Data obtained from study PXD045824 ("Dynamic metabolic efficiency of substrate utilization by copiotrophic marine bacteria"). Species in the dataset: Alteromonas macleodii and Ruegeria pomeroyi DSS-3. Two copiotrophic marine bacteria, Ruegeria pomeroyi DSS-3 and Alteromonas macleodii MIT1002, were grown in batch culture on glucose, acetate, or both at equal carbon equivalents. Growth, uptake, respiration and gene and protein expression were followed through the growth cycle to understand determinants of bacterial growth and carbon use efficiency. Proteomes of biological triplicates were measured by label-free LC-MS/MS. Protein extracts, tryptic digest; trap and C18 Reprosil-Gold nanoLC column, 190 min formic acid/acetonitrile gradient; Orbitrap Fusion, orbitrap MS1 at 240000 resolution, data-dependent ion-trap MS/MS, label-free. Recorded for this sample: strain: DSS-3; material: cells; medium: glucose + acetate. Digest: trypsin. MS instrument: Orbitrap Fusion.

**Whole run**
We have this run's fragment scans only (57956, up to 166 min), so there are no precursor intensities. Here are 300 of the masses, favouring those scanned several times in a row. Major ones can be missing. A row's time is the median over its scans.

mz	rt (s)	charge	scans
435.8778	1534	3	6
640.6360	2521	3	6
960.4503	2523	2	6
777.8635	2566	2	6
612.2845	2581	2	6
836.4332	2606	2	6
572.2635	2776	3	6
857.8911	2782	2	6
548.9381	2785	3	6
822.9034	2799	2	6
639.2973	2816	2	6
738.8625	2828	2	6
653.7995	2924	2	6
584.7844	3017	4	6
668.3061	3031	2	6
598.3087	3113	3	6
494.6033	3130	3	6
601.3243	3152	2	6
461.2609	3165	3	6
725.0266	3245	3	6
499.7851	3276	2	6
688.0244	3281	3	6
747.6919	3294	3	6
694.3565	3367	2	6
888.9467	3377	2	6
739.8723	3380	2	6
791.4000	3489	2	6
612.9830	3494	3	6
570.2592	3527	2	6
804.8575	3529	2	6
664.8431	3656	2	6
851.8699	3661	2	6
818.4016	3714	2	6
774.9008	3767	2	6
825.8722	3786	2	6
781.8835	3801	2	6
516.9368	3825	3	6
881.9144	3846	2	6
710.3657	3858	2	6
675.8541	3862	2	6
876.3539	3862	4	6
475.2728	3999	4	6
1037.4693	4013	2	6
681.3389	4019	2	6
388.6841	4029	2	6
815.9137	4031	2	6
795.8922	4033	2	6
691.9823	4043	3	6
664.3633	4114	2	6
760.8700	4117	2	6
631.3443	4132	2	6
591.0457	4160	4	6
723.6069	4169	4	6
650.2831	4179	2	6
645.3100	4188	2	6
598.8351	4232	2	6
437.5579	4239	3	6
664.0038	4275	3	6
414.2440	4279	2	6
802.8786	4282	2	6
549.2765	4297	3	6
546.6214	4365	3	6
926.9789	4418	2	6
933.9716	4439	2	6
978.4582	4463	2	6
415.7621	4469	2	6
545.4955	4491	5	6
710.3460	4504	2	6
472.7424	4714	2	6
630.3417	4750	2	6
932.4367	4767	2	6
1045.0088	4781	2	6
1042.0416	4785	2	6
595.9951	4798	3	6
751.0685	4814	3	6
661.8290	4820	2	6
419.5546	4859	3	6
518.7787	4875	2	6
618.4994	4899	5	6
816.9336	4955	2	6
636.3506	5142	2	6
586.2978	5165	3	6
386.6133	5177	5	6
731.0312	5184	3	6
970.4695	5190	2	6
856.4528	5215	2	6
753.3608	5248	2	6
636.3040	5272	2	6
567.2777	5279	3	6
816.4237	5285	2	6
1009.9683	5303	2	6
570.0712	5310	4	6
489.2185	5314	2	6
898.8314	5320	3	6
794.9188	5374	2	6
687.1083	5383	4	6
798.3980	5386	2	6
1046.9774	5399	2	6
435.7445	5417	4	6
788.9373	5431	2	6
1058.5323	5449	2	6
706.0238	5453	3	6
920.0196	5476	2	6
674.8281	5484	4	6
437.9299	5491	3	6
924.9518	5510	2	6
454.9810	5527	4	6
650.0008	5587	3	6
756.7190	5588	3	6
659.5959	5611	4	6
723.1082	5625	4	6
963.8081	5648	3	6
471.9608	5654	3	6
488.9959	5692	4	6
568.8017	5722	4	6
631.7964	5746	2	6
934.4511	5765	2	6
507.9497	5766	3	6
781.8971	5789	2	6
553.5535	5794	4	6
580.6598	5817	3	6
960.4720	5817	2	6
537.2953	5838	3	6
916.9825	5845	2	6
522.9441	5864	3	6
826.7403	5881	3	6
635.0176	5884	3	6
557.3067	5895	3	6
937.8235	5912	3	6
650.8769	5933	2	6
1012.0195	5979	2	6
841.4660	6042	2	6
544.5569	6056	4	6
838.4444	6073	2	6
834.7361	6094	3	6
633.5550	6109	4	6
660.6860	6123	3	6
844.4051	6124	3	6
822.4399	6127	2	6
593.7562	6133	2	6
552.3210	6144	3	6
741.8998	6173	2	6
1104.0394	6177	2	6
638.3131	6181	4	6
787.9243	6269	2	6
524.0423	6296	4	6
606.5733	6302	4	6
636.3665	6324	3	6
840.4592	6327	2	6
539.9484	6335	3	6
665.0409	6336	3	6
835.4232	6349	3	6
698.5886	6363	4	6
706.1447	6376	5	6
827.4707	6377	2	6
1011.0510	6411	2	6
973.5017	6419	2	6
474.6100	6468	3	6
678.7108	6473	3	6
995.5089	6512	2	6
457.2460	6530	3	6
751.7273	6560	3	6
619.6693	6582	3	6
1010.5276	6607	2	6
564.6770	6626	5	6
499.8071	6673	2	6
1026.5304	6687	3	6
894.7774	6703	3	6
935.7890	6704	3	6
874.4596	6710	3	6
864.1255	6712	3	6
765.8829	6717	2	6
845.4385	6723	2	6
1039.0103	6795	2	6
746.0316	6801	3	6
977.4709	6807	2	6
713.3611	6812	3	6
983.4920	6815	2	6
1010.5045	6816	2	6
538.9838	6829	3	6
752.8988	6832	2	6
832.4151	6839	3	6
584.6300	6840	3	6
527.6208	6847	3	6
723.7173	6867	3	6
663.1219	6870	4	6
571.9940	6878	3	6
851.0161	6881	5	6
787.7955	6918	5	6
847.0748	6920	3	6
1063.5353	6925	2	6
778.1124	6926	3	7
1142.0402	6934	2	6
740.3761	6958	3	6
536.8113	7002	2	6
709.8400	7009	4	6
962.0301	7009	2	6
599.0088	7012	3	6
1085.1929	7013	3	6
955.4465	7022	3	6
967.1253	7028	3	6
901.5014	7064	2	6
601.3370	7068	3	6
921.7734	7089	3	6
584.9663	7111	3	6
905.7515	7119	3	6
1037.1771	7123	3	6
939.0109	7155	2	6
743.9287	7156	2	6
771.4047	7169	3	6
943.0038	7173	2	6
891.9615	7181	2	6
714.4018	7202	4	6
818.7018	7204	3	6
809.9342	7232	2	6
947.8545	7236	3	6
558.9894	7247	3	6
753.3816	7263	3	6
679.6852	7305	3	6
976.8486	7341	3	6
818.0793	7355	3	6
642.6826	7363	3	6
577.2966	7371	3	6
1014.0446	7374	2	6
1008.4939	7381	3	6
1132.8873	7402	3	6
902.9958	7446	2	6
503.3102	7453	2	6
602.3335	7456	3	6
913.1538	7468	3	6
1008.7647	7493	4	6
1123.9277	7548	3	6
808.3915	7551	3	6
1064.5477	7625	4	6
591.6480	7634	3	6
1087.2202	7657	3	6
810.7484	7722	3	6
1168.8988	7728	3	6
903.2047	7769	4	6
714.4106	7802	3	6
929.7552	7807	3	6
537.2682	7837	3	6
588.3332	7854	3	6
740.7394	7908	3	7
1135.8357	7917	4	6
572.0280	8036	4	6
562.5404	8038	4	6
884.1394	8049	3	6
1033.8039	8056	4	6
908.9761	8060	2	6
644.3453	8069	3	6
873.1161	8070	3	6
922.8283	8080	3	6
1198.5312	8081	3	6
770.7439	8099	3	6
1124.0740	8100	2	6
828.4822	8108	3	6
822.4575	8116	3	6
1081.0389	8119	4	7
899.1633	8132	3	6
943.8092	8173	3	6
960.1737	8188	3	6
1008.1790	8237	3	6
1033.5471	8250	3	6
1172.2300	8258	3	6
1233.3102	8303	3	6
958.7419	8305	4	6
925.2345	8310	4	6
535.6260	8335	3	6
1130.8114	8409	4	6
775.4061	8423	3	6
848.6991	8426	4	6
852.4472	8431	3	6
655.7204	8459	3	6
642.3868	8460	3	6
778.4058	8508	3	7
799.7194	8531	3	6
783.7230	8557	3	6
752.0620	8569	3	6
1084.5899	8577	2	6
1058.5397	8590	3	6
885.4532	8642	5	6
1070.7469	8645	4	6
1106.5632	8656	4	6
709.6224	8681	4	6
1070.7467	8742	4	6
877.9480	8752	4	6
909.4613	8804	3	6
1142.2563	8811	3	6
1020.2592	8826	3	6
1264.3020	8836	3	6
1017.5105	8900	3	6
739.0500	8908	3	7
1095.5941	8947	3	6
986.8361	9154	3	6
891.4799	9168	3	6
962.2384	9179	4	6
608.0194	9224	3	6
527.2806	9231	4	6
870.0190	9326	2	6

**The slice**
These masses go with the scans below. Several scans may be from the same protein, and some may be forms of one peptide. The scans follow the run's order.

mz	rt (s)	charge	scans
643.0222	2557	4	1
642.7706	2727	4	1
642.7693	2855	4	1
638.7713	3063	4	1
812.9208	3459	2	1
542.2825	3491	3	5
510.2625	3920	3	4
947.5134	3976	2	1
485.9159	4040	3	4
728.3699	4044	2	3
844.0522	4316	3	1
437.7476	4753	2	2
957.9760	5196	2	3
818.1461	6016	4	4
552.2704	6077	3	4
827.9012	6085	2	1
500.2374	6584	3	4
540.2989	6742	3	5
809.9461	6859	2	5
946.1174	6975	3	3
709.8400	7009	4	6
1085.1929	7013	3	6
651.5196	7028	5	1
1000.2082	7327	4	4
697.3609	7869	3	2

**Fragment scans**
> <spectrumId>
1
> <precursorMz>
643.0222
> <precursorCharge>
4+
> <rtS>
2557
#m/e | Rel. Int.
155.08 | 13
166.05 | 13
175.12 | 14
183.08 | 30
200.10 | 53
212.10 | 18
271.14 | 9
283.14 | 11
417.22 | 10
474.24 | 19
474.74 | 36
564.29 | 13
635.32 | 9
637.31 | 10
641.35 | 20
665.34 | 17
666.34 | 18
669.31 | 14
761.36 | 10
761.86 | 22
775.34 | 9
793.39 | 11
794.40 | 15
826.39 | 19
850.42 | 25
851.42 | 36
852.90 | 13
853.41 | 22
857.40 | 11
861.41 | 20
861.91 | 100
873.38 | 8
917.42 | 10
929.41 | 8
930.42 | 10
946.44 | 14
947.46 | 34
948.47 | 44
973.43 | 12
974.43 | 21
Match: MDGNDAPNAGQC[Carbamidomethyl]PVM[Oxidation]HGHAAGTGMR via the M+1 peak - very low, 35%; alternatively MDGNDAPNAGQC[Carbamidomethyl]PVMHGHAAGTGM[Oxidation]R via the M+1 peak - very low, 5%
Too few site-determining ions to place the modification firmly.
From: Catalase-peroxidase (katG, Q5LLG6), if the peptide is right
Explained peaks (first sequence): 175.12 y1, 857.40 y9, 669.31 y13 2+, 637.31 y13-CH4SO 2+, 974.43 y19-NH3 2+

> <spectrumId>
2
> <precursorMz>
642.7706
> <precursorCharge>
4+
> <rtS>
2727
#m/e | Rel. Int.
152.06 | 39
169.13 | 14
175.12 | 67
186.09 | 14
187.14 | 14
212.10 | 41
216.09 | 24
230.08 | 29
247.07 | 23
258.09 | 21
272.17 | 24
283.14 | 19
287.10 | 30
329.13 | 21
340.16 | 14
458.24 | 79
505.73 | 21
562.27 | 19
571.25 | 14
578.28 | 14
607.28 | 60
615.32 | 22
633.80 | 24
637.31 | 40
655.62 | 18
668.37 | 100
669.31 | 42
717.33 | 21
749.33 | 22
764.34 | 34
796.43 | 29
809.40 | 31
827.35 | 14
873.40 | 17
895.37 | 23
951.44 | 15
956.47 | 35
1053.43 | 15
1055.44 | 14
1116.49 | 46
Match: MDGNDAPNAGQC[Carbamidomethyl]PVMHGHAAGTGM[Oxidation]R - fairly high, 90%
From: Catalase-peroxidase (katG, Q5LLG6)
Explained peaks: 175.12 y1, 340.16 y7 2+, 873.40 y9, 505.73 y10 2+, 571.25 y11 2+, 669.31 y13 2+, 749.33 y14 2+, 655.62 y19 3+, 247.07 b2, 615.32 y7-CH4SO, 809.40 y9-CH4SO, 637.31 y13-CH4SO 2+, 717.33 y14-CH4SO 2+, 283.14 int. APN, 287.10 int. DGN
Probably co-isolated: APC[Carbamidomethyl]C[Carbamidomethyl]QPLPGER/2 at m/z 642.79, with 329.13 b3, 458.24 y4, 668.37 y6, 796.43 y7, 827.35 b7, 1116.49 y9

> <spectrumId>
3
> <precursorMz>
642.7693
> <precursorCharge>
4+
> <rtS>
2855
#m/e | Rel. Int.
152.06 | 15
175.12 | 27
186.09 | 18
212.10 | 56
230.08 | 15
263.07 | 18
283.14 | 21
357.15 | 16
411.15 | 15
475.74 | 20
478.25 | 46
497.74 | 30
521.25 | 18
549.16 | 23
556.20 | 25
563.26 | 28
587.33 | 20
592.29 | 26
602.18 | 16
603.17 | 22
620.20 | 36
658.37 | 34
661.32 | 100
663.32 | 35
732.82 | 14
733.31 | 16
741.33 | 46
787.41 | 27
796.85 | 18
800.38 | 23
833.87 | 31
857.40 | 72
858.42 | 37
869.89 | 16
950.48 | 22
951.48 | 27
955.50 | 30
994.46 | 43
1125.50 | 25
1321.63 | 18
Match: M[Oxidation]DGNDAPNAGQC[Carbamidomethyl]PVMHGHAAGTGMR - high, 99%
From: Catalase-peroxidase (katG, Q5LLG6)
Explained peaks: 175.12 y1, 521.25 y5, 592.29 y6, 663.32 y7, 800.38 y8, 857.40 y9, 994.46 y10, 497.74 y10 2+, 1125.50 y11, 563.26 y11 2+, 1321.63 y13, 661.32 y13 2+, 741.33 y14 2+, 833.87 y16 2+, 263.07 b2, 549.16 b5, 620.20 b6, 732.82 y14-NH3 2+, 796.85 y15-NH3 2+, 556.20 b6-CH4SO, 602.18 b6-H2O, 603.17 b6-NH3, 186.09 int. NA, 212.10 int. PN, 230.08 int. ND, 283.14 int. APN, 733.31 y14-NH3 2+ isotope

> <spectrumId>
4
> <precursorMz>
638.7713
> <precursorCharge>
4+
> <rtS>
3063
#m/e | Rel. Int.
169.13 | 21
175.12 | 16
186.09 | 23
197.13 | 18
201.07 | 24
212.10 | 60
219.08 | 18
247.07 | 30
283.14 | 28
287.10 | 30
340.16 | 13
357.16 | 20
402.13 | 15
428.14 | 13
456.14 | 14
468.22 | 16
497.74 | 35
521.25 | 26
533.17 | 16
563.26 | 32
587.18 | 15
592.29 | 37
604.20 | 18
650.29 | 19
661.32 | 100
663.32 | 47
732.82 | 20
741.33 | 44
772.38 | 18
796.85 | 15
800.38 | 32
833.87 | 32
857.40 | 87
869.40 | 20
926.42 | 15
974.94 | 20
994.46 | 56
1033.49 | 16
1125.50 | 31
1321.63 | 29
Against scan 3, the neutral mass is about 15.99 Da lighter. Recurring here: scan 3's y10, y10 2+, y11, y11 2+, y13, y13 2+, y14 2+ and y16 2+. Moved by the same mass: that scan's b2 to 247.07, b5 to 533.17, b6 to 604.20.
Match: MDGNDAPNAGQC[Carbamidomethyl]PVMHGHAAGTGMR - high, 99%
From: Catalase-peroxidase (katG, Q5LLG6)
Explained peaks: 175.12 y1, 521.25 y5, 592.29 y6, 663.32 y7, 800.38 y8, 857.40 y9, 994.46 y10, 497.74 y10 2+, 1125.50 y11, 563.26 y11 2+, 1321.63 y13, 661.32 y13 2+, 741.33 y14 2+, 833.87 y16 2+, 869.40 y17 2+, 926.42 y18 2+, 974.94 y19 2+, 650.29 y19 3+, 247.07 b2, 533.17 b5, 604.20 b6, 732.82 y14-NH3 2+, 796.85 y15-NH3 2+, 587.18 b6-NH3, 219.08 a2, 169.13 int. PV-CO, 186.09 int. NA, 197.13 int. PV, 212.10 int. PN, 283.14 int. APN, 287.10 int. DGN, 340.16 int. PNAG, 357.16 int. C[Carbamidomethyl]PV, 402.13 int. DGND, 468.22 int. PNAGQ

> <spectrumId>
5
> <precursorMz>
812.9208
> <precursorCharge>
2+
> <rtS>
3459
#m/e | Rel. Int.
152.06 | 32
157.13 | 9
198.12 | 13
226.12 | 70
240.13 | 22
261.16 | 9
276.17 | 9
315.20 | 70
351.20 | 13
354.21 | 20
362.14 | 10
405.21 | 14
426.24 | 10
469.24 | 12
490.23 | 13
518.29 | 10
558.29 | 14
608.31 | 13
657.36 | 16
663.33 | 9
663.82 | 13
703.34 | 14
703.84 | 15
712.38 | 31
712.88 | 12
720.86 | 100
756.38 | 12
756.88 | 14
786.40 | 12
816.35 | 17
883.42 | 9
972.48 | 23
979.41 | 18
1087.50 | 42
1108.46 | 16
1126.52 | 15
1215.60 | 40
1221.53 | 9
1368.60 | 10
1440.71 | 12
Match: LAPQKDWEVNEPAK - high, 99%
From: Catalase-peroxidase (katG, Q5LLG6)
Explained peaks: 315.20 y3, 558.29 y5, 657.36 y6, 786.40 y7, 972.48 y8, 1087.50 y9, 1215.60 y10, 608.31 y10 2+, 1440.71 y12, 720.86 y12 2+, 756.38 y13 2+, 426.24 y4-H2O, 663.33 y11-H2O 2+, 663.82 y11-NH3 2+, 157.13 a2, 198.12 int. PQ-CO, 226.12 int. PQ, 354.21 int. PQK, 469.24 int. PQKD, 756.88 y13 2+ isotope

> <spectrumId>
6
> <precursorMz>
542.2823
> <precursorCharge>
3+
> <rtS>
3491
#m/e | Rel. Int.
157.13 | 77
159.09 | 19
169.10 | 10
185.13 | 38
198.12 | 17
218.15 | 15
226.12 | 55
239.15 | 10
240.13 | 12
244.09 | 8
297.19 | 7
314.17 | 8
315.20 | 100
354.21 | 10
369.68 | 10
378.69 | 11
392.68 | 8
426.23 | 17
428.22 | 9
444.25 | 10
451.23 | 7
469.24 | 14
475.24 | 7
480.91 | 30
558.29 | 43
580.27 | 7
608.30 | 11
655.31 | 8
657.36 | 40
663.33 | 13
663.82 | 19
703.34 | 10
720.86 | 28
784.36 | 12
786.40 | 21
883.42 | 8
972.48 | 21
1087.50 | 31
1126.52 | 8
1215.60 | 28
Same neutral mass as scan 5, in a different charge state. Shared peaks include scan 5's y5, y6, y7, y8, y9, y10, y10 2+ and y12 2+.
Match: LAPQKDWEVNEPAK - high, 99%
From: Catalase-peroxidase (katG, Q5LLG6)
Explained peaks: 218.15 y2, 315.20 y3, 444.25 y4, 558.29 y5, 657.36 y6, 786.40 y7, 972.48 y8, 1087.50 y9, 1215.60 y10, 608.30 y10 2+, 720.86 y12 2+, 480.91 y12 3+, 185.13 b2, 297.19 y3-H2O, 426.23 y4-H2O, 663.33 y11-H2O 2+, 663.82 y11-NH3 2+, 157.13 a2, 169.10 int. AP, 198.12 int. PQ-CO, 226.12 int. PQ, 244.09 int. NE, 354.21 int. PQK, 469.24 int. PQKD, 655.31 int. PQKDW, 784.36 int. PQKDWE, 159.09 imm W

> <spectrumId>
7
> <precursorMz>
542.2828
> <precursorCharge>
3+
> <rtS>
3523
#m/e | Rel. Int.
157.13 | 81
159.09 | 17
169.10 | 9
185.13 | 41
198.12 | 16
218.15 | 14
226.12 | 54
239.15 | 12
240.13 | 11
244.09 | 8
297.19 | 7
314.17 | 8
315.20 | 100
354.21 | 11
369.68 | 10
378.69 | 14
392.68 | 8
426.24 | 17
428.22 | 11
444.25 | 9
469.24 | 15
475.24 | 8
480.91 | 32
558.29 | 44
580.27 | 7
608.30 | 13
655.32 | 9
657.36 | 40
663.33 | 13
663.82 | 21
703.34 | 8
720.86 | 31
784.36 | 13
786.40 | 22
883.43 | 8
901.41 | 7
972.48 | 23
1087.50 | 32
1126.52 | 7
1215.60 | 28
Same neutral mass as scan 5, in a different charge state. The peaks in common include scan 5's y5, y6, y7, y8, y9, y10, y10 2+ and y12 2+.
Match: LAPQKDWEVNEPAK - high, 99%
From: Catalase-peroxidase (katG, Q5LLG6)
Explained peaks: 218.15 y2, 315.20 y3, 444.25 y4, 558.29 y5, 657.36 y6, 786.40 y7, 972.48 y8, 1087.50 y9, 1215.60 y10, 608.30 y10 2+, 720.86 y12 2+, 480.91 y12 3+, 185.13 b2, 297.19 y3-H2O, 426.24 y4-H2O, 663.33 y11-H2O 2+, 663.82 y11-NH3 2+, 157.13 a2, 169.10 int. AP, 198.12 int. PQ-CO, 226.12 int. PQ, 244.09 int. NE, 354.21 int. PQK, 469.24 int. PQKD, 655.32 int. PQKDW, 784.36 int. PQKDWE, 159.09 imm W

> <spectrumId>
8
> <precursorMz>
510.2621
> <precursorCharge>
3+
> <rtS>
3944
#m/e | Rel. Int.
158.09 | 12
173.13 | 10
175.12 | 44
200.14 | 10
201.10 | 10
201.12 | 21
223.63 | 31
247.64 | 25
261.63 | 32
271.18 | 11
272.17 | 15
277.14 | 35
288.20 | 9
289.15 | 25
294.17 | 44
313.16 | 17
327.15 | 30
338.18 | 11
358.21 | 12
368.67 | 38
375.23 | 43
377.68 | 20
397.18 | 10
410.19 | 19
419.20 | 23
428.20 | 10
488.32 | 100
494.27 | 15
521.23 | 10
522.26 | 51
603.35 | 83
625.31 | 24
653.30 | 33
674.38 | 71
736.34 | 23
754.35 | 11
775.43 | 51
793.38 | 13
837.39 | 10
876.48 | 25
Match: HRPMMTTADLSLR - high, 99%
From: Catalase-peroxidase (katG, Q5LLG6)
Explained peaks: 175.12 y1, 288.20 y2, 375.23 y3, 488.32 y4, 603.35 y5, 674.38 y6, 775.43 y7, 876.48 y8, 294.17 b2, 522.26 b4, 261.63 b4 2+, 653.30 b5, 327.15 b5 2+, 754.35 b6, 377.68 b6 2+, 428.20 b7 2+, 521.23 b9 2+, 158.09 y1-NH3, 271.18 y2-NH3, 358.21 y3-NH3, 277.14 b2-NH3, 736.34 b6-H2O, 368.67 b6-H2O 2+, 837.39 b7-H2O, 419.20 b7-H2O 2+, 494.27 a4, 625.31 a5, 173.13 int. LS-CO, 201.12 int. LS

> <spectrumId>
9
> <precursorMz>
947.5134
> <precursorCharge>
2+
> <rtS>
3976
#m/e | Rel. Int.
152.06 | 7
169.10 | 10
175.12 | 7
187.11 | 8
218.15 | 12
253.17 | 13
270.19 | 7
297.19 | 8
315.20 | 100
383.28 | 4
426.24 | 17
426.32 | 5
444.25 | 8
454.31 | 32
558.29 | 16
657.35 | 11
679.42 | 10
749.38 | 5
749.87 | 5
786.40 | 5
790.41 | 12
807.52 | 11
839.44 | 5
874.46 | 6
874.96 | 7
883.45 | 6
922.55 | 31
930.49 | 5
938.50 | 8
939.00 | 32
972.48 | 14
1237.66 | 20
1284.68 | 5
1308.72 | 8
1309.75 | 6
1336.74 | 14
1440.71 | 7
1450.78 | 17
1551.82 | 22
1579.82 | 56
Compared with scan 5, this peptide measures about 269.19 Da heavier. The peaks in common include that scan's y3, y5, y6, y7, y8 and y12.
Match: IRLAPQKDWEVNEPAK - high, 99%
From: Catalase-peroxidase (katG, Q5LLG6)
Explained peaks: 218.15 y2, 315.20 y3, 444.25 y4, 558.29 y5, 657.35 y6, 786.40 y7, 972.48 y8, 1440.71 y12, 270.19 b2, 383.28 b3, 454.31 b4, 679.42 b6, 807.52 b7, 922.55 b8, 1237.66 b10, 1336.74 b11, 1450.78 b12, 1579.82 b13, 790.41 b13 2+, 874.46 b15 2+, 297.19 y3-H2O, 426.24 y4-H2O, 253.17 b2-NH3, 426.32 a4, 1551.82 a13, 939.00 parent-NH3 2+, 169.10 int. AP, 874.96 b15 2+ isotope

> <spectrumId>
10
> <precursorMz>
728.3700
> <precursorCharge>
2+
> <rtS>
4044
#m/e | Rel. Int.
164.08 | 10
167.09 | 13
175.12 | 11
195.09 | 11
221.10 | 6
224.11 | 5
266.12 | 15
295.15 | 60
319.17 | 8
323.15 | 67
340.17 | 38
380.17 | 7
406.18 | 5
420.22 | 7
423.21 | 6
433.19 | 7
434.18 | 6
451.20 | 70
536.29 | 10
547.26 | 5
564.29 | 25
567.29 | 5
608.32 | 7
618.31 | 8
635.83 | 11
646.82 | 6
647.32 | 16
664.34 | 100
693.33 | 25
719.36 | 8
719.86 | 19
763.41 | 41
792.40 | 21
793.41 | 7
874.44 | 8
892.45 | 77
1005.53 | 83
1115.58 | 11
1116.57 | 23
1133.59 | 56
Match: AGGHQIEVPFTSGR - high, 99%
From: Catalase-peroxidase (katG, Q5LLG6)
Explained peaks: 175.12 y1, 319.17 y3, 420.22 y4, 567.29 y5, 664.34 y6, 763.41 y7, 892.45 y8, 1005.53 y9, 1133.59 y10, 635.83 y11 2+, 323.15 b4, 451.20 b5, 564.29 b6, 693.33 b7, 792.40 b8, 647.32 y6-NH3, 874.44 y8-H2O, 1115.58 y10-H2O, 1116.57 y10-NH3, 433.19 b5-H2O, 434.18 b5-NH3, 547.26 b6-NH3, 295.15 a4, 423.21 a5, 536.29 a6, 719.36 parent-H2O 2+, 719.86 parent-NH3 2+, 167.09 int. GH-CO, 195.09 int. GH, 266.12 int. HQ, 380.17 int. GGHQ

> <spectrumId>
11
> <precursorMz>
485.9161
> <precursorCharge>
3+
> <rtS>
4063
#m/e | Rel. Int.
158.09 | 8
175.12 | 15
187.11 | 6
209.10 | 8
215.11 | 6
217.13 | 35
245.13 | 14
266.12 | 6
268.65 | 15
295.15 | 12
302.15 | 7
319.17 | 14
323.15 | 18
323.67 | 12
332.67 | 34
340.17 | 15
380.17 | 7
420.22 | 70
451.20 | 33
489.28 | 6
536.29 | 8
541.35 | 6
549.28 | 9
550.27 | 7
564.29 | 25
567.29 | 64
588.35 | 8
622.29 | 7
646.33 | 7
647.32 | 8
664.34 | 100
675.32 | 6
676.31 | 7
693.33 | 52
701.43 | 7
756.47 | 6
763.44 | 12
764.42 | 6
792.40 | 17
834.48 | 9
The same neutral mass as scan 10, at another charge and at about the same time. Recurring here: that scan's b6, b7, b8, y1, y3, y4, y5 and y6.
Match: AGGHQIEVPFTSGR - high, 99%
From: Catalase-peroxidase (katG, Q5LLG6)
Explained peaks: 175.12 y1, 319.17 y3, 420.22 y4, 567.29 y5, 664.34 y6, 332.67 y6 2+, 323.15 b4, 451.20 b5, 564.29 b6, 693.33 b7, 792.40 b8, 215.11 y2-NH3, 302.15 y3-NH3, 549.28 y5-H2O, 646.33 y6-H2O, 647.32 y6-NH3, 323.67 y6-H2O 2+, 675.32 b7-H2O, 676.31 b7-NH3, 158.09 a3, 295.15 a4, 536.29 a6, 217.13 int. PF-CO, 245.13 int. PF, 266.12 int. HQ, 380.17 int. GGHQ

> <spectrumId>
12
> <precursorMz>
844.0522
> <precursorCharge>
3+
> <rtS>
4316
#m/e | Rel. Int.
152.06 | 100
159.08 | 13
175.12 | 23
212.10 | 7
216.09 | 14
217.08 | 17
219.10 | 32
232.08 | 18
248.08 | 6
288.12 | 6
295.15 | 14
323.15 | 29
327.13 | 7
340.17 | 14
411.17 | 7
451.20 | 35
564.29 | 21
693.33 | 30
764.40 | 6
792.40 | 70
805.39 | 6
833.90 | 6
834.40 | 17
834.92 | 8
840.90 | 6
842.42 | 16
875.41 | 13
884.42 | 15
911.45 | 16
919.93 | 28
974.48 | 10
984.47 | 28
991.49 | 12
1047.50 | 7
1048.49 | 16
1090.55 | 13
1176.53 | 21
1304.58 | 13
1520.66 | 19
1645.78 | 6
Relative to scan 11, this peptide measures about 1074.41 Da heavier. Shared peaks include scan 11's b4, b5, b6, b7 and b8.
Match: AGGHQIEVPFTSGRGDASAEQTDAE - high, 99%
From: Catalase-peroxidase (katG, Q5LLG6)
Explained peaks: 219.10 y2, 323.15 b4, 451.20 b5, 564.29 b6, 693.33 b7, 792.40 b8, 805.39 b16 2+, 840.90 b17 2+, 884.42 b18 2+, 919.93 b19 2+, 984.47 b20 2+, 1048.49 b21 2+, 875.41 b18-H2O 2+, 295.15 a4, 159.08 int. AS, 217.08 int. TD, 288.12 int. SAE

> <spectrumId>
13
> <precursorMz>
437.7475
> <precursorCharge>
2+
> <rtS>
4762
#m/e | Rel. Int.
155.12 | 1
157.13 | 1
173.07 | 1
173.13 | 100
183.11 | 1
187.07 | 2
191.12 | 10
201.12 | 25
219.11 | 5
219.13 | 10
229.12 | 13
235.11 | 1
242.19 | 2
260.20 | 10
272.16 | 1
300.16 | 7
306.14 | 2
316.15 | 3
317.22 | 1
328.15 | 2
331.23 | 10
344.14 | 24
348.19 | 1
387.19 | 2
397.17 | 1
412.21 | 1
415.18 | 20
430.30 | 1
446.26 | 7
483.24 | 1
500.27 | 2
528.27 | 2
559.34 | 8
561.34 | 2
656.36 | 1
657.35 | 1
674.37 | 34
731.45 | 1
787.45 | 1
Match: SLDLDALK - high, 99%
From: Catalase-peroxidase (katG, Q5LLG6)
Explained peaks: 260.20 y2, 331.23 y3, 446.26 y4, 559.34 y5, 674.37 y6, 787.45 y7, 201.12 b2, 316.15 b3, 242.19 y2-H2O, 656.36 y6-H2O, 183.11 b2-H2O, 173.13 a2, 187.07 int. DA, 229.12 int. LD, 300.16 int. LDA, 344.14 int. DLD, 415.18 int. DLDA

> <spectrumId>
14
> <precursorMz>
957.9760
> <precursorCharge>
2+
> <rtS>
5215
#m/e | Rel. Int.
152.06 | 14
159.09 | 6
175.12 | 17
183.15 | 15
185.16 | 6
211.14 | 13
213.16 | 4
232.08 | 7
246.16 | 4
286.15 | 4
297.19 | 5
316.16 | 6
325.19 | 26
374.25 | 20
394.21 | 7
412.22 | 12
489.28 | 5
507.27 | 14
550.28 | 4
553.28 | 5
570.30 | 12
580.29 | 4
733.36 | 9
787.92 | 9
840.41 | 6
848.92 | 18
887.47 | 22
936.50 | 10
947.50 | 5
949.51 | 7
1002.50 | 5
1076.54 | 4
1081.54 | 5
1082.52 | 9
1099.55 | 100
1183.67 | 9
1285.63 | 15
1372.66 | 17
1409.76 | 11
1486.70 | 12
Match: FAPLNSWPDNGNLDKAR - high, 99%
From: Catalase-peroxidase (katG, Q5LLG6)
Explained peaks: 175.12 y1, 246.16 y2, 374.25 y3, 489.28 y4, 887.47 y8, 1002.50 y9, 1099.55 y10, 550.28 y10 2+, 1285.63 y11, 1372.66 y12, 1486.70 y13, 848.92 y15 2+, 316.16 b3, 1081.54 y10-H2O, 1082.52 y10-NH3, 840.41 y15-NH3 2+, 183.15 int. PL-CO, 211.14 int. PL, 325.19 int. PLN, 412.22 int. PLNS, 159.09 imm W

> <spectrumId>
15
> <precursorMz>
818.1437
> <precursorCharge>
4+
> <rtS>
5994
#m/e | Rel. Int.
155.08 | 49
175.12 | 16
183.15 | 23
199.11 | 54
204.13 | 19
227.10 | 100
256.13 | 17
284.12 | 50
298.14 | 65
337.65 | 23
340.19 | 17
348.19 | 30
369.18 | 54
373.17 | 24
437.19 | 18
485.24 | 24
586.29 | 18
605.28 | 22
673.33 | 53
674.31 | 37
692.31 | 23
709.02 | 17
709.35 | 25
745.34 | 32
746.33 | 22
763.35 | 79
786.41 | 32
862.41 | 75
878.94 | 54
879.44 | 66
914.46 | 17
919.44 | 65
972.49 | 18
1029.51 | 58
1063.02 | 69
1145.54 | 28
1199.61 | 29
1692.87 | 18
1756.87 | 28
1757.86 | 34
Match: AHGNGPASAVGPEPEAAPIEAM[Oxidation]GLGWLSTHGSGK - high, 99%
From: Catalase-peroxidase (katG, Q5LLG6)
Explained peaks: 204.13 y2, 348.19 y4, 485.24 y5, 586.29 y6, 673.33 y7, 786.41 y8, 972.49 y9, 1029.51 y10, 1199.61 y12, 709.35 y14 2+, 1756.87 y17, 878.94 y17 2+, 914.46 y18 2+, 1063.02 y21 2+, 709.02 y21 3+, 437.19 b5, 605.28 b7, 692.31 b8, 763.35 b9, 862.41 b10, 919.44 b11, 1145.54 b13, 1692.87 y17-CH4SO, 337.65 b8-H2O 2+, 745.34 b9-H2O, 373.17 b9-H2O 2+, 155.08 int. GP, 199.11 int. PE-CO, 227.10 int. PE, 256.13 int. PAS, 284.12 int. GPE, 298.14 int. PEA, 340.19 int. PIE, 369.18 int. PEAA, 879.44 y17 2+ isotope

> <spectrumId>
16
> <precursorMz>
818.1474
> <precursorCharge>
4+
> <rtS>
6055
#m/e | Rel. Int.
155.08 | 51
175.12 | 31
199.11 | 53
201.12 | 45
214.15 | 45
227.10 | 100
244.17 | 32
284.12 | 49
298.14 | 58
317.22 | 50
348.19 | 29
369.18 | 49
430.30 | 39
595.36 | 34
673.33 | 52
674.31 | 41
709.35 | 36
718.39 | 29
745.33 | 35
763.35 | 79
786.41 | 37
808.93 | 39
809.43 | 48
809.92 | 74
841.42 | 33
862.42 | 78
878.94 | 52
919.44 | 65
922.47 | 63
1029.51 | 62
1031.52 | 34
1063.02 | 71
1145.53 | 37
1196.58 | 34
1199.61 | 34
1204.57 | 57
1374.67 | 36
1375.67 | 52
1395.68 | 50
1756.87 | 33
The same precursor as scan 15. Shared peaks include that scan's y7, y8, y10, y12, y14 2+, y17, y17 2+ and y21 2+.
Match: AHGNGPASAVGPEPEAAPIEAM[Oxidation]GLGWLSTHGSGK - fairly high, 90%
From: Catalase-peroxidase (katG, Q5LLG6)
Explained peaks: 348.19 y4, 673.33 y7, 786.41 y8, 1029.51 y10, 1199.61 y12, 709.35 y14 2+, 1756.87 y17, 878.94 y17 2+, 1063.02 y21 2+, 763.35 b9, 862.42 b10, 919.44 b11, 1145.53 b13, 745.33 b9-H2O, 155.08 int. GP, 199.11 int. PE-CO, 201.12 int. LS, 227.10 int. PE, 284.12 int. GPE, 298.14 int. PEA, 369.18 int. PEAA
Probably co-isolated: RPIIDMDAYELGLK/2 at m/z 817.43, with 317.22 y3, 430.30 y4, 595.36 b5, 841.42 b7, 1204.57 b10, 1374.67 b12

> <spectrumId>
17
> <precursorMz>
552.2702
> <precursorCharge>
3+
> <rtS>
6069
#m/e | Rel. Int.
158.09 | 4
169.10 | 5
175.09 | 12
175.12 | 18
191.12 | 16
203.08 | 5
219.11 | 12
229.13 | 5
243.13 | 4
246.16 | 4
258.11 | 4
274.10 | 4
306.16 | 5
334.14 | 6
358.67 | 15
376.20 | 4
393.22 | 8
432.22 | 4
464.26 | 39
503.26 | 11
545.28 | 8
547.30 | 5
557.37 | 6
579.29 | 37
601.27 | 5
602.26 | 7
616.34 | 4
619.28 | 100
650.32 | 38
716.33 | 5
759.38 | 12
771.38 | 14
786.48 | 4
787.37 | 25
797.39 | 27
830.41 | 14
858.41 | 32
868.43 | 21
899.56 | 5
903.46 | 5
Match: RFAEDPAAFADAFAR - high, 99%
From: Catalase-peroxidase (katG, Q5LLG6)
Explained peaks: 175.12 y1, 246.16 y2, 393.22 y3, 464.26 y4, 579.29 y5, 650.32 y6, 797.39 y7, 868.43 y8, 619.28 b5, 716.33 b6, 358.67 b6 2+, 787.37 b7, 858.41 b8, 158.09 y1-NH3, 229.13 y2-NH3, 376.20 y3-NH3, 601.27 b5-H2O, 602.26 b5-NH3, 759.38 a7, 830.41 a8, 169.10 int. PA, 191.12 int. FA-CO, 219.11 int. FA, 258.11 int. ADA, 334.14 int. FAD

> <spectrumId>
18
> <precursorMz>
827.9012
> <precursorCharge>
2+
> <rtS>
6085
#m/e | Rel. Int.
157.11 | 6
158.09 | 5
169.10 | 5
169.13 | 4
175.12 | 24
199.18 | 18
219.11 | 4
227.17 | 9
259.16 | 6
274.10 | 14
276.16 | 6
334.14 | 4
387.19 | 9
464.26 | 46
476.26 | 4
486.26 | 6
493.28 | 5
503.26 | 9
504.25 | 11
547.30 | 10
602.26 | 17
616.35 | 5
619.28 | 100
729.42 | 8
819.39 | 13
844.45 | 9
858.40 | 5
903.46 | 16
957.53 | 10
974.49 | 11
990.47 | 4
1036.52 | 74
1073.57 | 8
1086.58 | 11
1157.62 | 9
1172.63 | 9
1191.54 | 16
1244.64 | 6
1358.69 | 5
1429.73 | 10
Same neutral mass as scan 17, at another charge and at about the same time. The peaks in common include that scan's b5, b8, y1 and y4.
Match: RFAEDPAAFADAFAR - fairly high, 90%
From: Catalase-peroxidase (katG, Q5LLG6)
Explained peaks: 175.12 y1, 464.26 y4, 1036.52 y10, 504.25 b4, 619.28 b5, 858.40 b8, 1191.54 b11, 157.11 y1-H2O, 158.09 y1-NH3, 602.26 b5-NH3, 476.26 a4, 819.39 parent-NH3 2+, 169.10 int. PA, 219.11 int. FA, 334.14 int. FAD

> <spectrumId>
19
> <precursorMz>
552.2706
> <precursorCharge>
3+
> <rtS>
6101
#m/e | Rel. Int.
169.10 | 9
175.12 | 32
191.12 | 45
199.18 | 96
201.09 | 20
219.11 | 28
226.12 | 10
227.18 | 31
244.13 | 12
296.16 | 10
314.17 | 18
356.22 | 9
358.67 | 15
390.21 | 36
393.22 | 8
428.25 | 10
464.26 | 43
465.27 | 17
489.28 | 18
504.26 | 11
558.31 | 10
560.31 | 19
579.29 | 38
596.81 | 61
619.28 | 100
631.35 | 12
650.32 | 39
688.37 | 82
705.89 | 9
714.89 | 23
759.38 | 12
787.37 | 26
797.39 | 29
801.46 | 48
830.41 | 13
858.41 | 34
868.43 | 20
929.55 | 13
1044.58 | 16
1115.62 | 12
The same precursor as scan 17. Shared peaks include scan 17's b8, y1, y3, y4, y5, y6, y7 and y8.
Match: RFAEDPAAFADAFAR - high, 99%
From: Catalase-peroxidase (katG, Q5LLG6)
Explained peaks: 175.12 y1, 393.22 y3, 464.26 y4, 579.29 y5, 650.32 y6, 797.39 y7, 868.43 y8, 504.26 b4, 619.28 b5, 358.67 b6 2+, 787.37 b7, 858.41 b8, 759.38 a7, 830.41 a8
Probably co-isolated: LIEALADKLGAAVGASR/3 at m/z 552.32, with 227.18 b2, 356.22 b3, 390.21 y4, 489.28 y5, 560.31 y6, 631.35 y7, 688.37 y8, 801.46 y9, 929.55 y10, 1044.58 y11, 1115.62 y12

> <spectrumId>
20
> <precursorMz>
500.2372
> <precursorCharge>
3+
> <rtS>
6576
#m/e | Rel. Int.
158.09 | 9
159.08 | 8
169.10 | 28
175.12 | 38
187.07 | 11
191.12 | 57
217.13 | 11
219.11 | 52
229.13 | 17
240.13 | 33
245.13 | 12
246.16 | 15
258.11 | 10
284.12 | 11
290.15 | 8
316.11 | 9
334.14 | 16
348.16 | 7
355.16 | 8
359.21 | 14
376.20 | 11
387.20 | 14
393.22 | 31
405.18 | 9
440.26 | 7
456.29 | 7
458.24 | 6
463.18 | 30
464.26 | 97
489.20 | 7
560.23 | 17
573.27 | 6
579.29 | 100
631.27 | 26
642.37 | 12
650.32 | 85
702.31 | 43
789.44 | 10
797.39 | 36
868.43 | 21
Compared with scan 18, the neutral mass is about 156.10 Da lighter. Shared peaks include that scan's y1 and y4. Shifted by that mass: scan 18's b4 to 348.16 (b3 here), b5 to 463.18 (b4 here), b8 to 702.31 (b7 here).
Match: FAEDPAAFADAFAR - high, 99%
From: Catalase-peroxidase (katG, Q5LLG6)
Explained peaks: 175.12 y1, 246.16 y2, 393.22 y3, 464.26 y4, 579.29 y5, 290.15 y5 2+, 650.32 y6, 797.39 y7, 868.43 y8, 219.11 b2, 348.16 b3, 463.18 b4, 560.23 b5, 631.27 b6, 702.31 b7, 158.09 y1-NH3, 229.13 y2-NH3, 376.20 y3-NH3, 191.12 a2, 159.08 int. AD-CO, 169.10 int. PA, 187.07 int. AD, 240.13 int. PAA, 258.11 int. ADA, 284.12 int. DPA, 316.11 int. AED, 334.14 int. FAD, 355.16 int. DPAA, 387.20 int. PAAF, 405.18 int. AFAD, 458.24 int. PAAFA, 573.27 int. PAAFAD

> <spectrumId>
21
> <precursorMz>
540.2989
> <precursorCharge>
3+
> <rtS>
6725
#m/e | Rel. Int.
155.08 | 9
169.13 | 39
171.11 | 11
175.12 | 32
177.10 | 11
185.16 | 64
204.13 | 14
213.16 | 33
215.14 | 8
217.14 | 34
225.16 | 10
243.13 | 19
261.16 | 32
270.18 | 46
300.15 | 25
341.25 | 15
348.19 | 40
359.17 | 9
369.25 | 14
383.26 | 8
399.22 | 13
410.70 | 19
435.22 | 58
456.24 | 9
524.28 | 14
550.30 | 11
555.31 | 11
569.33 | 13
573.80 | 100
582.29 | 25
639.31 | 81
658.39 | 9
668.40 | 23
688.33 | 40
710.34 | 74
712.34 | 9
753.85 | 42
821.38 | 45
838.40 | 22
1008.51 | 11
Match: VLGVLEGIQAGFSSGGK - high, 99%
From: Catalase-peroxidase (katG, Q5LLG6)
Explained peaks: 204.13 y2, 261.16 y3, 348.19 y4, 435.22 y5, 582.29 y6, 639.31 y7, 710.34 y8, 838.40 y9, 1008.51 y11, 213.16 b2, 270.18 b3, 369.25 b4, 668.40 b7, 821.38 y9-NH3, 410.70 y9-H2O 2+, 185.16 a2, 341.25 a4, 171.11 int. LG, 215.14 int. LE-CO, 243.13 int. LE, 300.15 int. LEG, 383.26 int. LGVL, 399.22 int. GVLE

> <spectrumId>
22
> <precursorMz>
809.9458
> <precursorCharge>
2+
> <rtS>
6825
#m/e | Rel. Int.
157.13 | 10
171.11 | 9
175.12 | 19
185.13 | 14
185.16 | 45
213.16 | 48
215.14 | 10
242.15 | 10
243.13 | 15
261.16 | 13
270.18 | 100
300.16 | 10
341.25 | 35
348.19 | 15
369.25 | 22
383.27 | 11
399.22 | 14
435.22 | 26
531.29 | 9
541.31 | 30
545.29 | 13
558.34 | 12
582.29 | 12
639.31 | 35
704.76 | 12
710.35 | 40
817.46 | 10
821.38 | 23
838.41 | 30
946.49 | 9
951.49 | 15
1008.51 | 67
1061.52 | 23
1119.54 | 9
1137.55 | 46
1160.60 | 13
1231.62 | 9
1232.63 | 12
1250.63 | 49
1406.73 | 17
Same neutral mass as scan 21, in a different charge state, but 2 min later. Recurring here: that scan's y3, y4, y5, y6, y7, y8, y9 and y11.
Match: VLGVLEGIQAGFSSGGK - high, 99%
From: Catalase-peroxidase (katG, Q5LLG6)
Explained peaks: 261.16 y3, 348.19 y4, 435.22 y5, 582.29 y6, 639.31 y7, 710.35 y8, 838.41 y9, 951.49 y10, 1008.51 y11, 1137.55 y12, 1250.63 y13, 1406.73 y15, 213.16 b2, 270.18 b3, 369.25 b4, 821.38 y9-NH3, 1119.54 y12-H2O, 1232.63 y13-H2O, 185.16 a2, 341.25 a4, 171.11 int. LG, 215.14 int. LE-CO, 242.15 int. IQ, 243.13 int. LE, 300.16 int. LEG, 383.27 int. LGVL, 399.22 int. GVLE

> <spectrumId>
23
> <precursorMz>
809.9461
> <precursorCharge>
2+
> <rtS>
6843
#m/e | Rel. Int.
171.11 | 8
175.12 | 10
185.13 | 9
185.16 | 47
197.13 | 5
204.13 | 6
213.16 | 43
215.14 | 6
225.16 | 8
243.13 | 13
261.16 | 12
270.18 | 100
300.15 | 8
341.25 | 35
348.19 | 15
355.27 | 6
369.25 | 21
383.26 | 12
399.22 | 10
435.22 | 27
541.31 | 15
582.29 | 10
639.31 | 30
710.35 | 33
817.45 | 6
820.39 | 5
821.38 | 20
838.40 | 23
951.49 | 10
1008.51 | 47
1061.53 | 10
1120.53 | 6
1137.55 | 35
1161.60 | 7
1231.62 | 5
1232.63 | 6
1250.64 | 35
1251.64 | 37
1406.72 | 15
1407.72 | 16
The same precursor as scan 22 and at about the same time. The peaks in common include that scan's y7, y8, y9, y10, y11, y12, y13 and y15.
Match: VLGVLEGIQAGFSSGGK - high, 99%
From: Catalase-peroxidase (katG, Q5LLG6)
Explained peaks: 204.13 y2, 261.16 y3, 348.19 y4, 435.22 y5, 582.29 y6, 639.31 y7, 710.35 y8, 838.40 y9, 951.49 y10, 1008.51 y11, 1137.55 y12, 1250.64 y13, 1406.72 y15, 213.16 b2, 270.18 b3, 369.25 b4, 820.39 y9-H2O, 821.38 y9-NH3, 1120.53 y12-NH3, 1232.63 y13-H2O, 185.16 a2, 341.25 a4, 171.11 int. LG, 215.14 int. LE-CO, 243.13 int. LE, 300.15 int. LEG, 383.26 int. LGVL, 399.22 int. GVLE, 1251.64 y13 isotope, 1407.72 y15 isotope

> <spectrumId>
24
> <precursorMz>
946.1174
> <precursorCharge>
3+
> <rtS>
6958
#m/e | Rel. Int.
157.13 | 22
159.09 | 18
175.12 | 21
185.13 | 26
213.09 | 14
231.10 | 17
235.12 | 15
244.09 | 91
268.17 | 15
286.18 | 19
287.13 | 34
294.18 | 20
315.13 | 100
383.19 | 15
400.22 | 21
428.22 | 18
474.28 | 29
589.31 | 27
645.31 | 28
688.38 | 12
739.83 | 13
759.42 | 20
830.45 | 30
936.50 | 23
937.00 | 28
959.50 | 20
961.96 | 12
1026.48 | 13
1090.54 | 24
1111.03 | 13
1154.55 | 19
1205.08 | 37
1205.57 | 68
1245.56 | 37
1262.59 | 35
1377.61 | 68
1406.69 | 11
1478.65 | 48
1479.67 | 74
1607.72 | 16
Match: GADAITSGIEGAWKPHPTTWDMGYFK - fairly high, 90%
From: Catalase-peroxidase (katG, Q5LLG6)
Explained peaks: 294.18 y2, 645.31 y5, 1245.56 y10, 1479.67 y12, 1111.03 y19 2+, 1154.55 y20 2+, 1205.08 y21 2+, 244.09 b3, 315.13 b4, 428.22 b5, 287.13 a4, 400.22 a5, 268.17 int. AIT-H2O, 286.18 int. AIT, 159.09 imm W

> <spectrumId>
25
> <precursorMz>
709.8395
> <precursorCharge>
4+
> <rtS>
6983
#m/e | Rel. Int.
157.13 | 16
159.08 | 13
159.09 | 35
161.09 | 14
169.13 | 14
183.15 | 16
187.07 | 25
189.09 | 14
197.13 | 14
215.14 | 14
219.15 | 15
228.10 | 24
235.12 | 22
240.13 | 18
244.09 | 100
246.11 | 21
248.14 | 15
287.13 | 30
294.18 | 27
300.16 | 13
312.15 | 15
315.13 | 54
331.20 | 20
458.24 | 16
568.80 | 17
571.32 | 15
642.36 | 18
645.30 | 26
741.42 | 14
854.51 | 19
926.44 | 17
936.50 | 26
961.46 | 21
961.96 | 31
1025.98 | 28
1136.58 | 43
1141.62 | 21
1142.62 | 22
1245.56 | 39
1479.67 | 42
The same neutral mass as scan 24, in a different charge state and at about the same time. The peaks in common include that scan's b3, b4, y2, y5, y10 and y12.
Match: GADAITSGIEGAWKPHPTTWDMGYFK - fairly high, 90%
From: Catalase-peroxidase (katG, Q5LLG6)
Explained peaks: 294.18 y2, 645.30 y5, 1245.56 y10, 1479.67 y12, 961.46 y16 2+, 1025.98 y17 2+, 244.09 b3, 315.13 b4, 287.13 a4, 228.10 int. TSG-H2O, 246.11 int. TSG, 300.16 int. DAI, 159.09 imm W, 961.96 y16 2+ isotope

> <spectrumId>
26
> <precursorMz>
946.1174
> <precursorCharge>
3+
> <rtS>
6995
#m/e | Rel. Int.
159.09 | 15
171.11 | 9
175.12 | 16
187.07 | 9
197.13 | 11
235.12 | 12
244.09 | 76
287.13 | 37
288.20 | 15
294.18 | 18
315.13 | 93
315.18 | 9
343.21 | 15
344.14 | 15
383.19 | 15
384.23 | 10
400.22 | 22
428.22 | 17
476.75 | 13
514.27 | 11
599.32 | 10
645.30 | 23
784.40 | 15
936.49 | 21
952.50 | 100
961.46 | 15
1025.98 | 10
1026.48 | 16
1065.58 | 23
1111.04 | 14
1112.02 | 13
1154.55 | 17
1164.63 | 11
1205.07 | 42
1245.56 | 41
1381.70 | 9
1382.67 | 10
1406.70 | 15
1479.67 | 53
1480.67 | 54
The same precursor as scan 24. Shared peaks include that scan's b5, y2, y5, y10, y12, y19 2+, y20 2+ and y21 2+.
Match: GADAITSGIEGAWKPHPTTWDMGYFK - fairly high, 90%
From: Catalase-peroxidase (katG, Q5LLG6)
Explained peaks: 294.18 y2, 514.27 y4, 645.30 y5, 1245.56 y10, 1479.67 y12, 961.46 y16 2+, 1025.98 y17 2+, 1111.04 y19 2+, 1154.55 y20 2+, 1205.07 y21 2+, 244.09 b3, 315.13 b4, 428.22 b5, 287.13 a4, 400.22 a5, 171.11 int. GI, 187.07 int. AD, 235.12 int. PH, 315.18 int. WK, 159.09 imm W, 1026.48 y17 2+ isotope, 1480.67 y12 isotope

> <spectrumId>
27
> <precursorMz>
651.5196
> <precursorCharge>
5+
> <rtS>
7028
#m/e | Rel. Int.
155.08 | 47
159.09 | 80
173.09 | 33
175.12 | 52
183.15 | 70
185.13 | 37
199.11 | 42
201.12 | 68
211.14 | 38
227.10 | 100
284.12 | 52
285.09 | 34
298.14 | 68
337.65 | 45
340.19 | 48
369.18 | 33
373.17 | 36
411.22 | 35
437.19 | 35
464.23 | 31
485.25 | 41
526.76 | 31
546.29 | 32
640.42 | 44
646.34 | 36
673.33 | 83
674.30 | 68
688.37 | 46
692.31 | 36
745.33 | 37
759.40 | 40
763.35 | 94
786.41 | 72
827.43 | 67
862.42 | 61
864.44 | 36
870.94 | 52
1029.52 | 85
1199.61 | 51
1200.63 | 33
Compared with scan 15, this peptide measures about 15.98 Da lighter. Recurring here: scan 15's b8, b9, b10, y5, y7, y8, y10 and y12. Shifted by that mass, divided by the ion's charge: scan 15's y17 2+ to 870.94.
Match: AHGNGPASAVGPEPEAAPIEAMGLGWLSTHGSGK - fairly high, 90%
From: Catalase-peroxidase (katG, Q5LLG6)
Explained peaks: 485.25 y5, 673.33 y7, 786.41 y8, 1029.52 y10, 1199.61 y12, 870.94 y17 2+, 437.19 b5, 692.31 b8, 763.35 b9, 862.42 b10, 674.30 b8-H2O, 337.65 b8-H2O 2+, 745.33 b9-H2O, 373.17 b9-H2O 2+, 155.08 int. GP, 183.15 int. PI-CO, 199.11 int. PE-CO, 201.12 int. LS, 211.14 int. PI, 227.10 int. PE, 284.12 int. GPE, 298.14 int. PEA, 340.19 int. PIE, 369.18 int. PEAA, 411.22 int. APIE, 159.09 imm W

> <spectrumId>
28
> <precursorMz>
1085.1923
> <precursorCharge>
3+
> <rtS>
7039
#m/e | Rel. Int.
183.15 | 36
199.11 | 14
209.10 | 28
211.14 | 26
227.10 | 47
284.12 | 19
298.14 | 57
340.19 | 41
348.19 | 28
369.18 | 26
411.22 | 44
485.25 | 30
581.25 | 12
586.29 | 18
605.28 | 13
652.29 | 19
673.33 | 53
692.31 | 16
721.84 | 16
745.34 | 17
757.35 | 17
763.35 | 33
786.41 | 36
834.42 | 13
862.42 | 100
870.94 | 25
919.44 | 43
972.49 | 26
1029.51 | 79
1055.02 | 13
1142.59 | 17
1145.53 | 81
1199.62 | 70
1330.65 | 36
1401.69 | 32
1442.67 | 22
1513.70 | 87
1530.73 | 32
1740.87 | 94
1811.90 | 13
The same neutral mass as scan 27, in a different charge state and at about the same time. The peaks in common include scan 27's b9, b10, y5, y7, y8, y10, y12 and y17 2+.
Match: AHGNGPASAVGPEPEAAPIEAMGLGWLSTHGSGK - high, 99%
From: Catalase-peroxidase (katG, Q5LLG6)
Explained peaks: 348.19 y4, 485.25 y5, 586.29 y6, 673.33 y7, 786.41 y8, 972.49 y9, 1029.51 y10, 1142.59 y11, 1199.62 y12, 1330.65 y13, 1401.69 y14, 1530.73 y15, 1740.87 y17, 870.94 y17 2+, 1811.90 y18, 1055.02 y21 2+, 209.10 b2, 605.28 b7, 692.31 b8, 763.35 b9, 862.42 b10, 919.44 b11, 1145.53 b13, 1442.67 b16, 721.84 b16 2+, 1513.70 b17, 757.35 b17 2+, 745.34 b9-H2O, 834.42 a10, 183.15 int. PI-CO, 199.11 int. PE-CO, 211.14 int. PI, 227.10 int. PE, 284.12 int. GPE, 298.14 int. PEA, 340.19 int. PIE, 369.18 int. PEAA, 411.22 int. APIE

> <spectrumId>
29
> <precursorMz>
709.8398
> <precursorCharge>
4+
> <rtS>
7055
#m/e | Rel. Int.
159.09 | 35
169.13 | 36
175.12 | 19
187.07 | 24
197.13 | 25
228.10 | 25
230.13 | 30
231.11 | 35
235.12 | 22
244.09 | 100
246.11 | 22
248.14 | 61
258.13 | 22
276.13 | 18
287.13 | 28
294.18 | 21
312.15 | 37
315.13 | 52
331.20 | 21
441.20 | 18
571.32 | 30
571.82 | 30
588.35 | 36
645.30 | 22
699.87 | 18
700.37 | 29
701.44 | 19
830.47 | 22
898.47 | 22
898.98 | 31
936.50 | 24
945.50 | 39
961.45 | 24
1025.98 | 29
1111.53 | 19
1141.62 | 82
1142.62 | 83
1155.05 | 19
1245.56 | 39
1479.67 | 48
The same neutral mass as scan 24, at another charge, but 2 min later. Shared peaks include scan 24's b3, b4, y2, y5, y10 and y12.
Match: GADAITSGIEGAWKPHPTTWDMGYFK - fairly high, 90%
From: Catalase-peroxidase (katG, Q5LLG6)
Explained peaks: 294.18 y2, 645.30 y5, 1245.56 y10, 1479.67 y12, 961.45 y16 2+, 1025.98 y17 2+, 244.09 b3, 315.13 b4, 287.13 a4, 228.10 int. TSG-H2O, 246.11 int. TSG, 159.09 imm W

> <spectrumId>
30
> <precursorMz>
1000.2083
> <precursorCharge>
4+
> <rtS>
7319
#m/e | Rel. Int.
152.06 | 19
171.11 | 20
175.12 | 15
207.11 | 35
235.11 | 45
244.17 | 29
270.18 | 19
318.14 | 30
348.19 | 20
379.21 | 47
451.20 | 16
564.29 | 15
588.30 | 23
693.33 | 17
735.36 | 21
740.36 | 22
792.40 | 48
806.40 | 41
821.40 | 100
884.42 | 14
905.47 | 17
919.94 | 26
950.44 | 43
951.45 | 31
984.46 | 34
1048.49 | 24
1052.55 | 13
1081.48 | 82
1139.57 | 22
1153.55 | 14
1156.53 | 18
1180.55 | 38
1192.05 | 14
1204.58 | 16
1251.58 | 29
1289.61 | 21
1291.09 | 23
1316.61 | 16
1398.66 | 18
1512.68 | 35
Match: AGGHQIEVPFTSGRGDASAEQTDAESFAVMEPVMDGFR via the M+1 peak - fairly high, 90%
From: Catalase-peroxidase (katG, Q5LLG6)
Explained peaks: 175.12 y1, 379.21 y3, 821.40 y7, 950.44 y8, 1081.48 y9, 1180.55 y10, 1251.58 y11, 1398.66 y12, 451.20 b5, 564.29 b6, 693.33 b7, 792.40 b8, 884.42 b18 2+, 919.94 b19 2+, 984.46 b20 2+, 1048.49 b21 2+, 1156.53 b23 2+, 1192.05 b24 2+, 1291.09 b26-H2O 2+, 171.11 int. AV, 207.11 int. SF-CO, 235.11 int. SF

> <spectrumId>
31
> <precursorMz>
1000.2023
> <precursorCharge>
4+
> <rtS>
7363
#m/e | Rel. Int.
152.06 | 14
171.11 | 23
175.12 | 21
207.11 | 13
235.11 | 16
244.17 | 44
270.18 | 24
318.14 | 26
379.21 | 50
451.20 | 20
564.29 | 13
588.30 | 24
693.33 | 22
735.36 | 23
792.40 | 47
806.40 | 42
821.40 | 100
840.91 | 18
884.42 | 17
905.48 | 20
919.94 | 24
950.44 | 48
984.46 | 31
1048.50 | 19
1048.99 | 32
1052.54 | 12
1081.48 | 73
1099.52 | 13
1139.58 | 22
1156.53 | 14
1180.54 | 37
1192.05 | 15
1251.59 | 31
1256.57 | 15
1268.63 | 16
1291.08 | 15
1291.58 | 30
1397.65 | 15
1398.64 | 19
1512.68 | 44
Match: AGGHQIEVPFTSGRGDASAEQTDAESFAVMEPVMDGFR via the M+1 peak - fairly high, 85%
From: Catalase-peroxidase (katG, Q5LLG6)
Explained peaks: 175.12 y1, 379.21 y3, 821.40 y7, 950.44 y8, 1081.48 y9, 1180.54 y10, 1251.59 y11, 1398.64 y12, 451.20 b5, 564.29 b6, 693.33 b7, 792.40 b8, 840.91 b17 2+, 884.42 b18 2+, 919.94 b19 2+, 984.46 b20 2+, 1048.50 b21 2+, 1156.53 b23 2+, 1192.05 b24 2+, 1256.57 b25 2+, 1291.08 b26-H2O 2+, 1291.58 b26-NH3 2+, 171.11 int. AV, 207.11 int. SF-CO, 235.11 int. SF, 1048.99 b21 2+ isotope

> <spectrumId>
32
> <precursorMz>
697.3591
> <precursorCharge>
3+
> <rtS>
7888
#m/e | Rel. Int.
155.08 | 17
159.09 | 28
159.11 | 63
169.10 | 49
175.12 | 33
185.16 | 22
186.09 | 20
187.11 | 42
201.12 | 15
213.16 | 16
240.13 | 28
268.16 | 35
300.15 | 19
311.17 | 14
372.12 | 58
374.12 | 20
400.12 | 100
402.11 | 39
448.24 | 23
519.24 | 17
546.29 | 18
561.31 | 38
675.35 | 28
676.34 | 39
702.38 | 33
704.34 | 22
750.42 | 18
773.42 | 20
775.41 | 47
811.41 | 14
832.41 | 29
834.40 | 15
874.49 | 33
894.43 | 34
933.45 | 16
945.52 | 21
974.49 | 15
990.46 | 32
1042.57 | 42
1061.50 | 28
Match: SVSMADLIVLAGC[Carbamidomethyl]AGVEQAAK - fairly high, 90%
From: Catalase-peroxidase (katG, Q5LLG6)
Explained peaks: 546.29 y5, 702.38 y7, 773.42 y8, 933.45 y9, 990.46 y10, 1061.50 y11, 750.42 y15 2+, 187.11 b2, 201.12 y2-NH3, 169.10 b2-H2O, 159.11 a2, 300.15 int. ADL

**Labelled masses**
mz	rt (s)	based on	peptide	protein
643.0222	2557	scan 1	MDGNDAPNAGQC[Carbamidomethyl]PVM[Oxidation]HGHAAGTGMR via the M+1 peak (only a guess)	katG, if the peptide is right
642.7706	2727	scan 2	MDGNDAPNAGQC[Carbamidomethyl]PVMHGHAAGTGM[Oxidation]R	katG
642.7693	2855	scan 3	M[Oxidation]DGNDAPNAGQC[Carbamidomethyl]PVMHGHAAGTGMR	katG
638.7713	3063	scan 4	MDGNDAPNAGQC[Carbamidomethyl]PVMHGHAAGTGMR	katG
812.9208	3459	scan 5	LAPQKDWEVNEPAK	katG
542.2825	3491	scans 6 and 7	LAPQKDWEVNEPAK	katG
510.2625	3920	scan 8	HRPMMTTADLSLR	katG
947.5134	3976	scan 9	IRLAPQKDWEVNEPAK	katG
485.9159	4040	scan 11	AGGHQIEVPFTSGR	katG
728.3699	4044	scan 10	AGGHQIEVPFTSGR	katG
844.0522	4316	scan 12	AGGHQIEVPFTSGRGDASAEQTDAE	katG
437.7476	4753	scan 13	SLDLDALK	katG
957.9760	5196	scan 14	FAPLNSWPDNGNLDKAR	katG
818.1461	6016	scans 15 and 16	AHGNGPASAVGPEPEAAPIEAM[Oxidation]GLGWLSTHGSGK	katG
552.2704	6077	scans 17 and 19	RFAEDPAAFADAFAR	katG
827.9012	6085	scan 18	RFAEDPAAFADAFAR	katG
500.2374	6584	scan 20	FAEDPAAFADAFAR	katG
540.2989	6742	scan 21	VLGVLEGIQAGFSSGGK	katG
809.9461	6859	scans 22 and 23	VLGVLEGIQAGFSSGGK	katG
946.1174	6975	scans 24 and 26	GADAITSGIEGAWKPHPTTWDMGYFK	katG
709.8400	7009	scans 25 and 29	GADAITSGIEGAWKPHPTTWDMGYFK	katG
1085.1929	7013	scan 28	AHGNGPASAVGPEPEAAPIEAMGLGWLSTHGSGK	katG
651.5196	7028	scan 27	AHGNGPASAVGPEPEAAPIEAMGLGWLSTHGSGK	katG
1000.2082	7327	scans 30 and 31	AGGHQIEVPFTSGRGDASAEQTDAESFAVMEPVMDGFR via the M+1 peak	katG
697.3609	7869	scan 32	SVSMADLIVLAGC[Carbamidomethyl]AGVEQAAK	katG

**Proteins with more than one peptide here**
- Scans 2, 3, 4, 5, 6, 7, 8, 9, 10, 11, 12, 13, 14, 15, 16, 17, 18, 19, 20, 21, 22, 23, 24, 25, 26, 27, 28, 29, 30, 31 and 32: 15 peptides of Catalase-peroxidase (katG, Q5LLG6). These scans cover residues 1-25, 61-68, 120-136, 272-331, 371-383, 394-408, 493-508 and 512-587 of its 731 residues. Scan 1 may belong here too.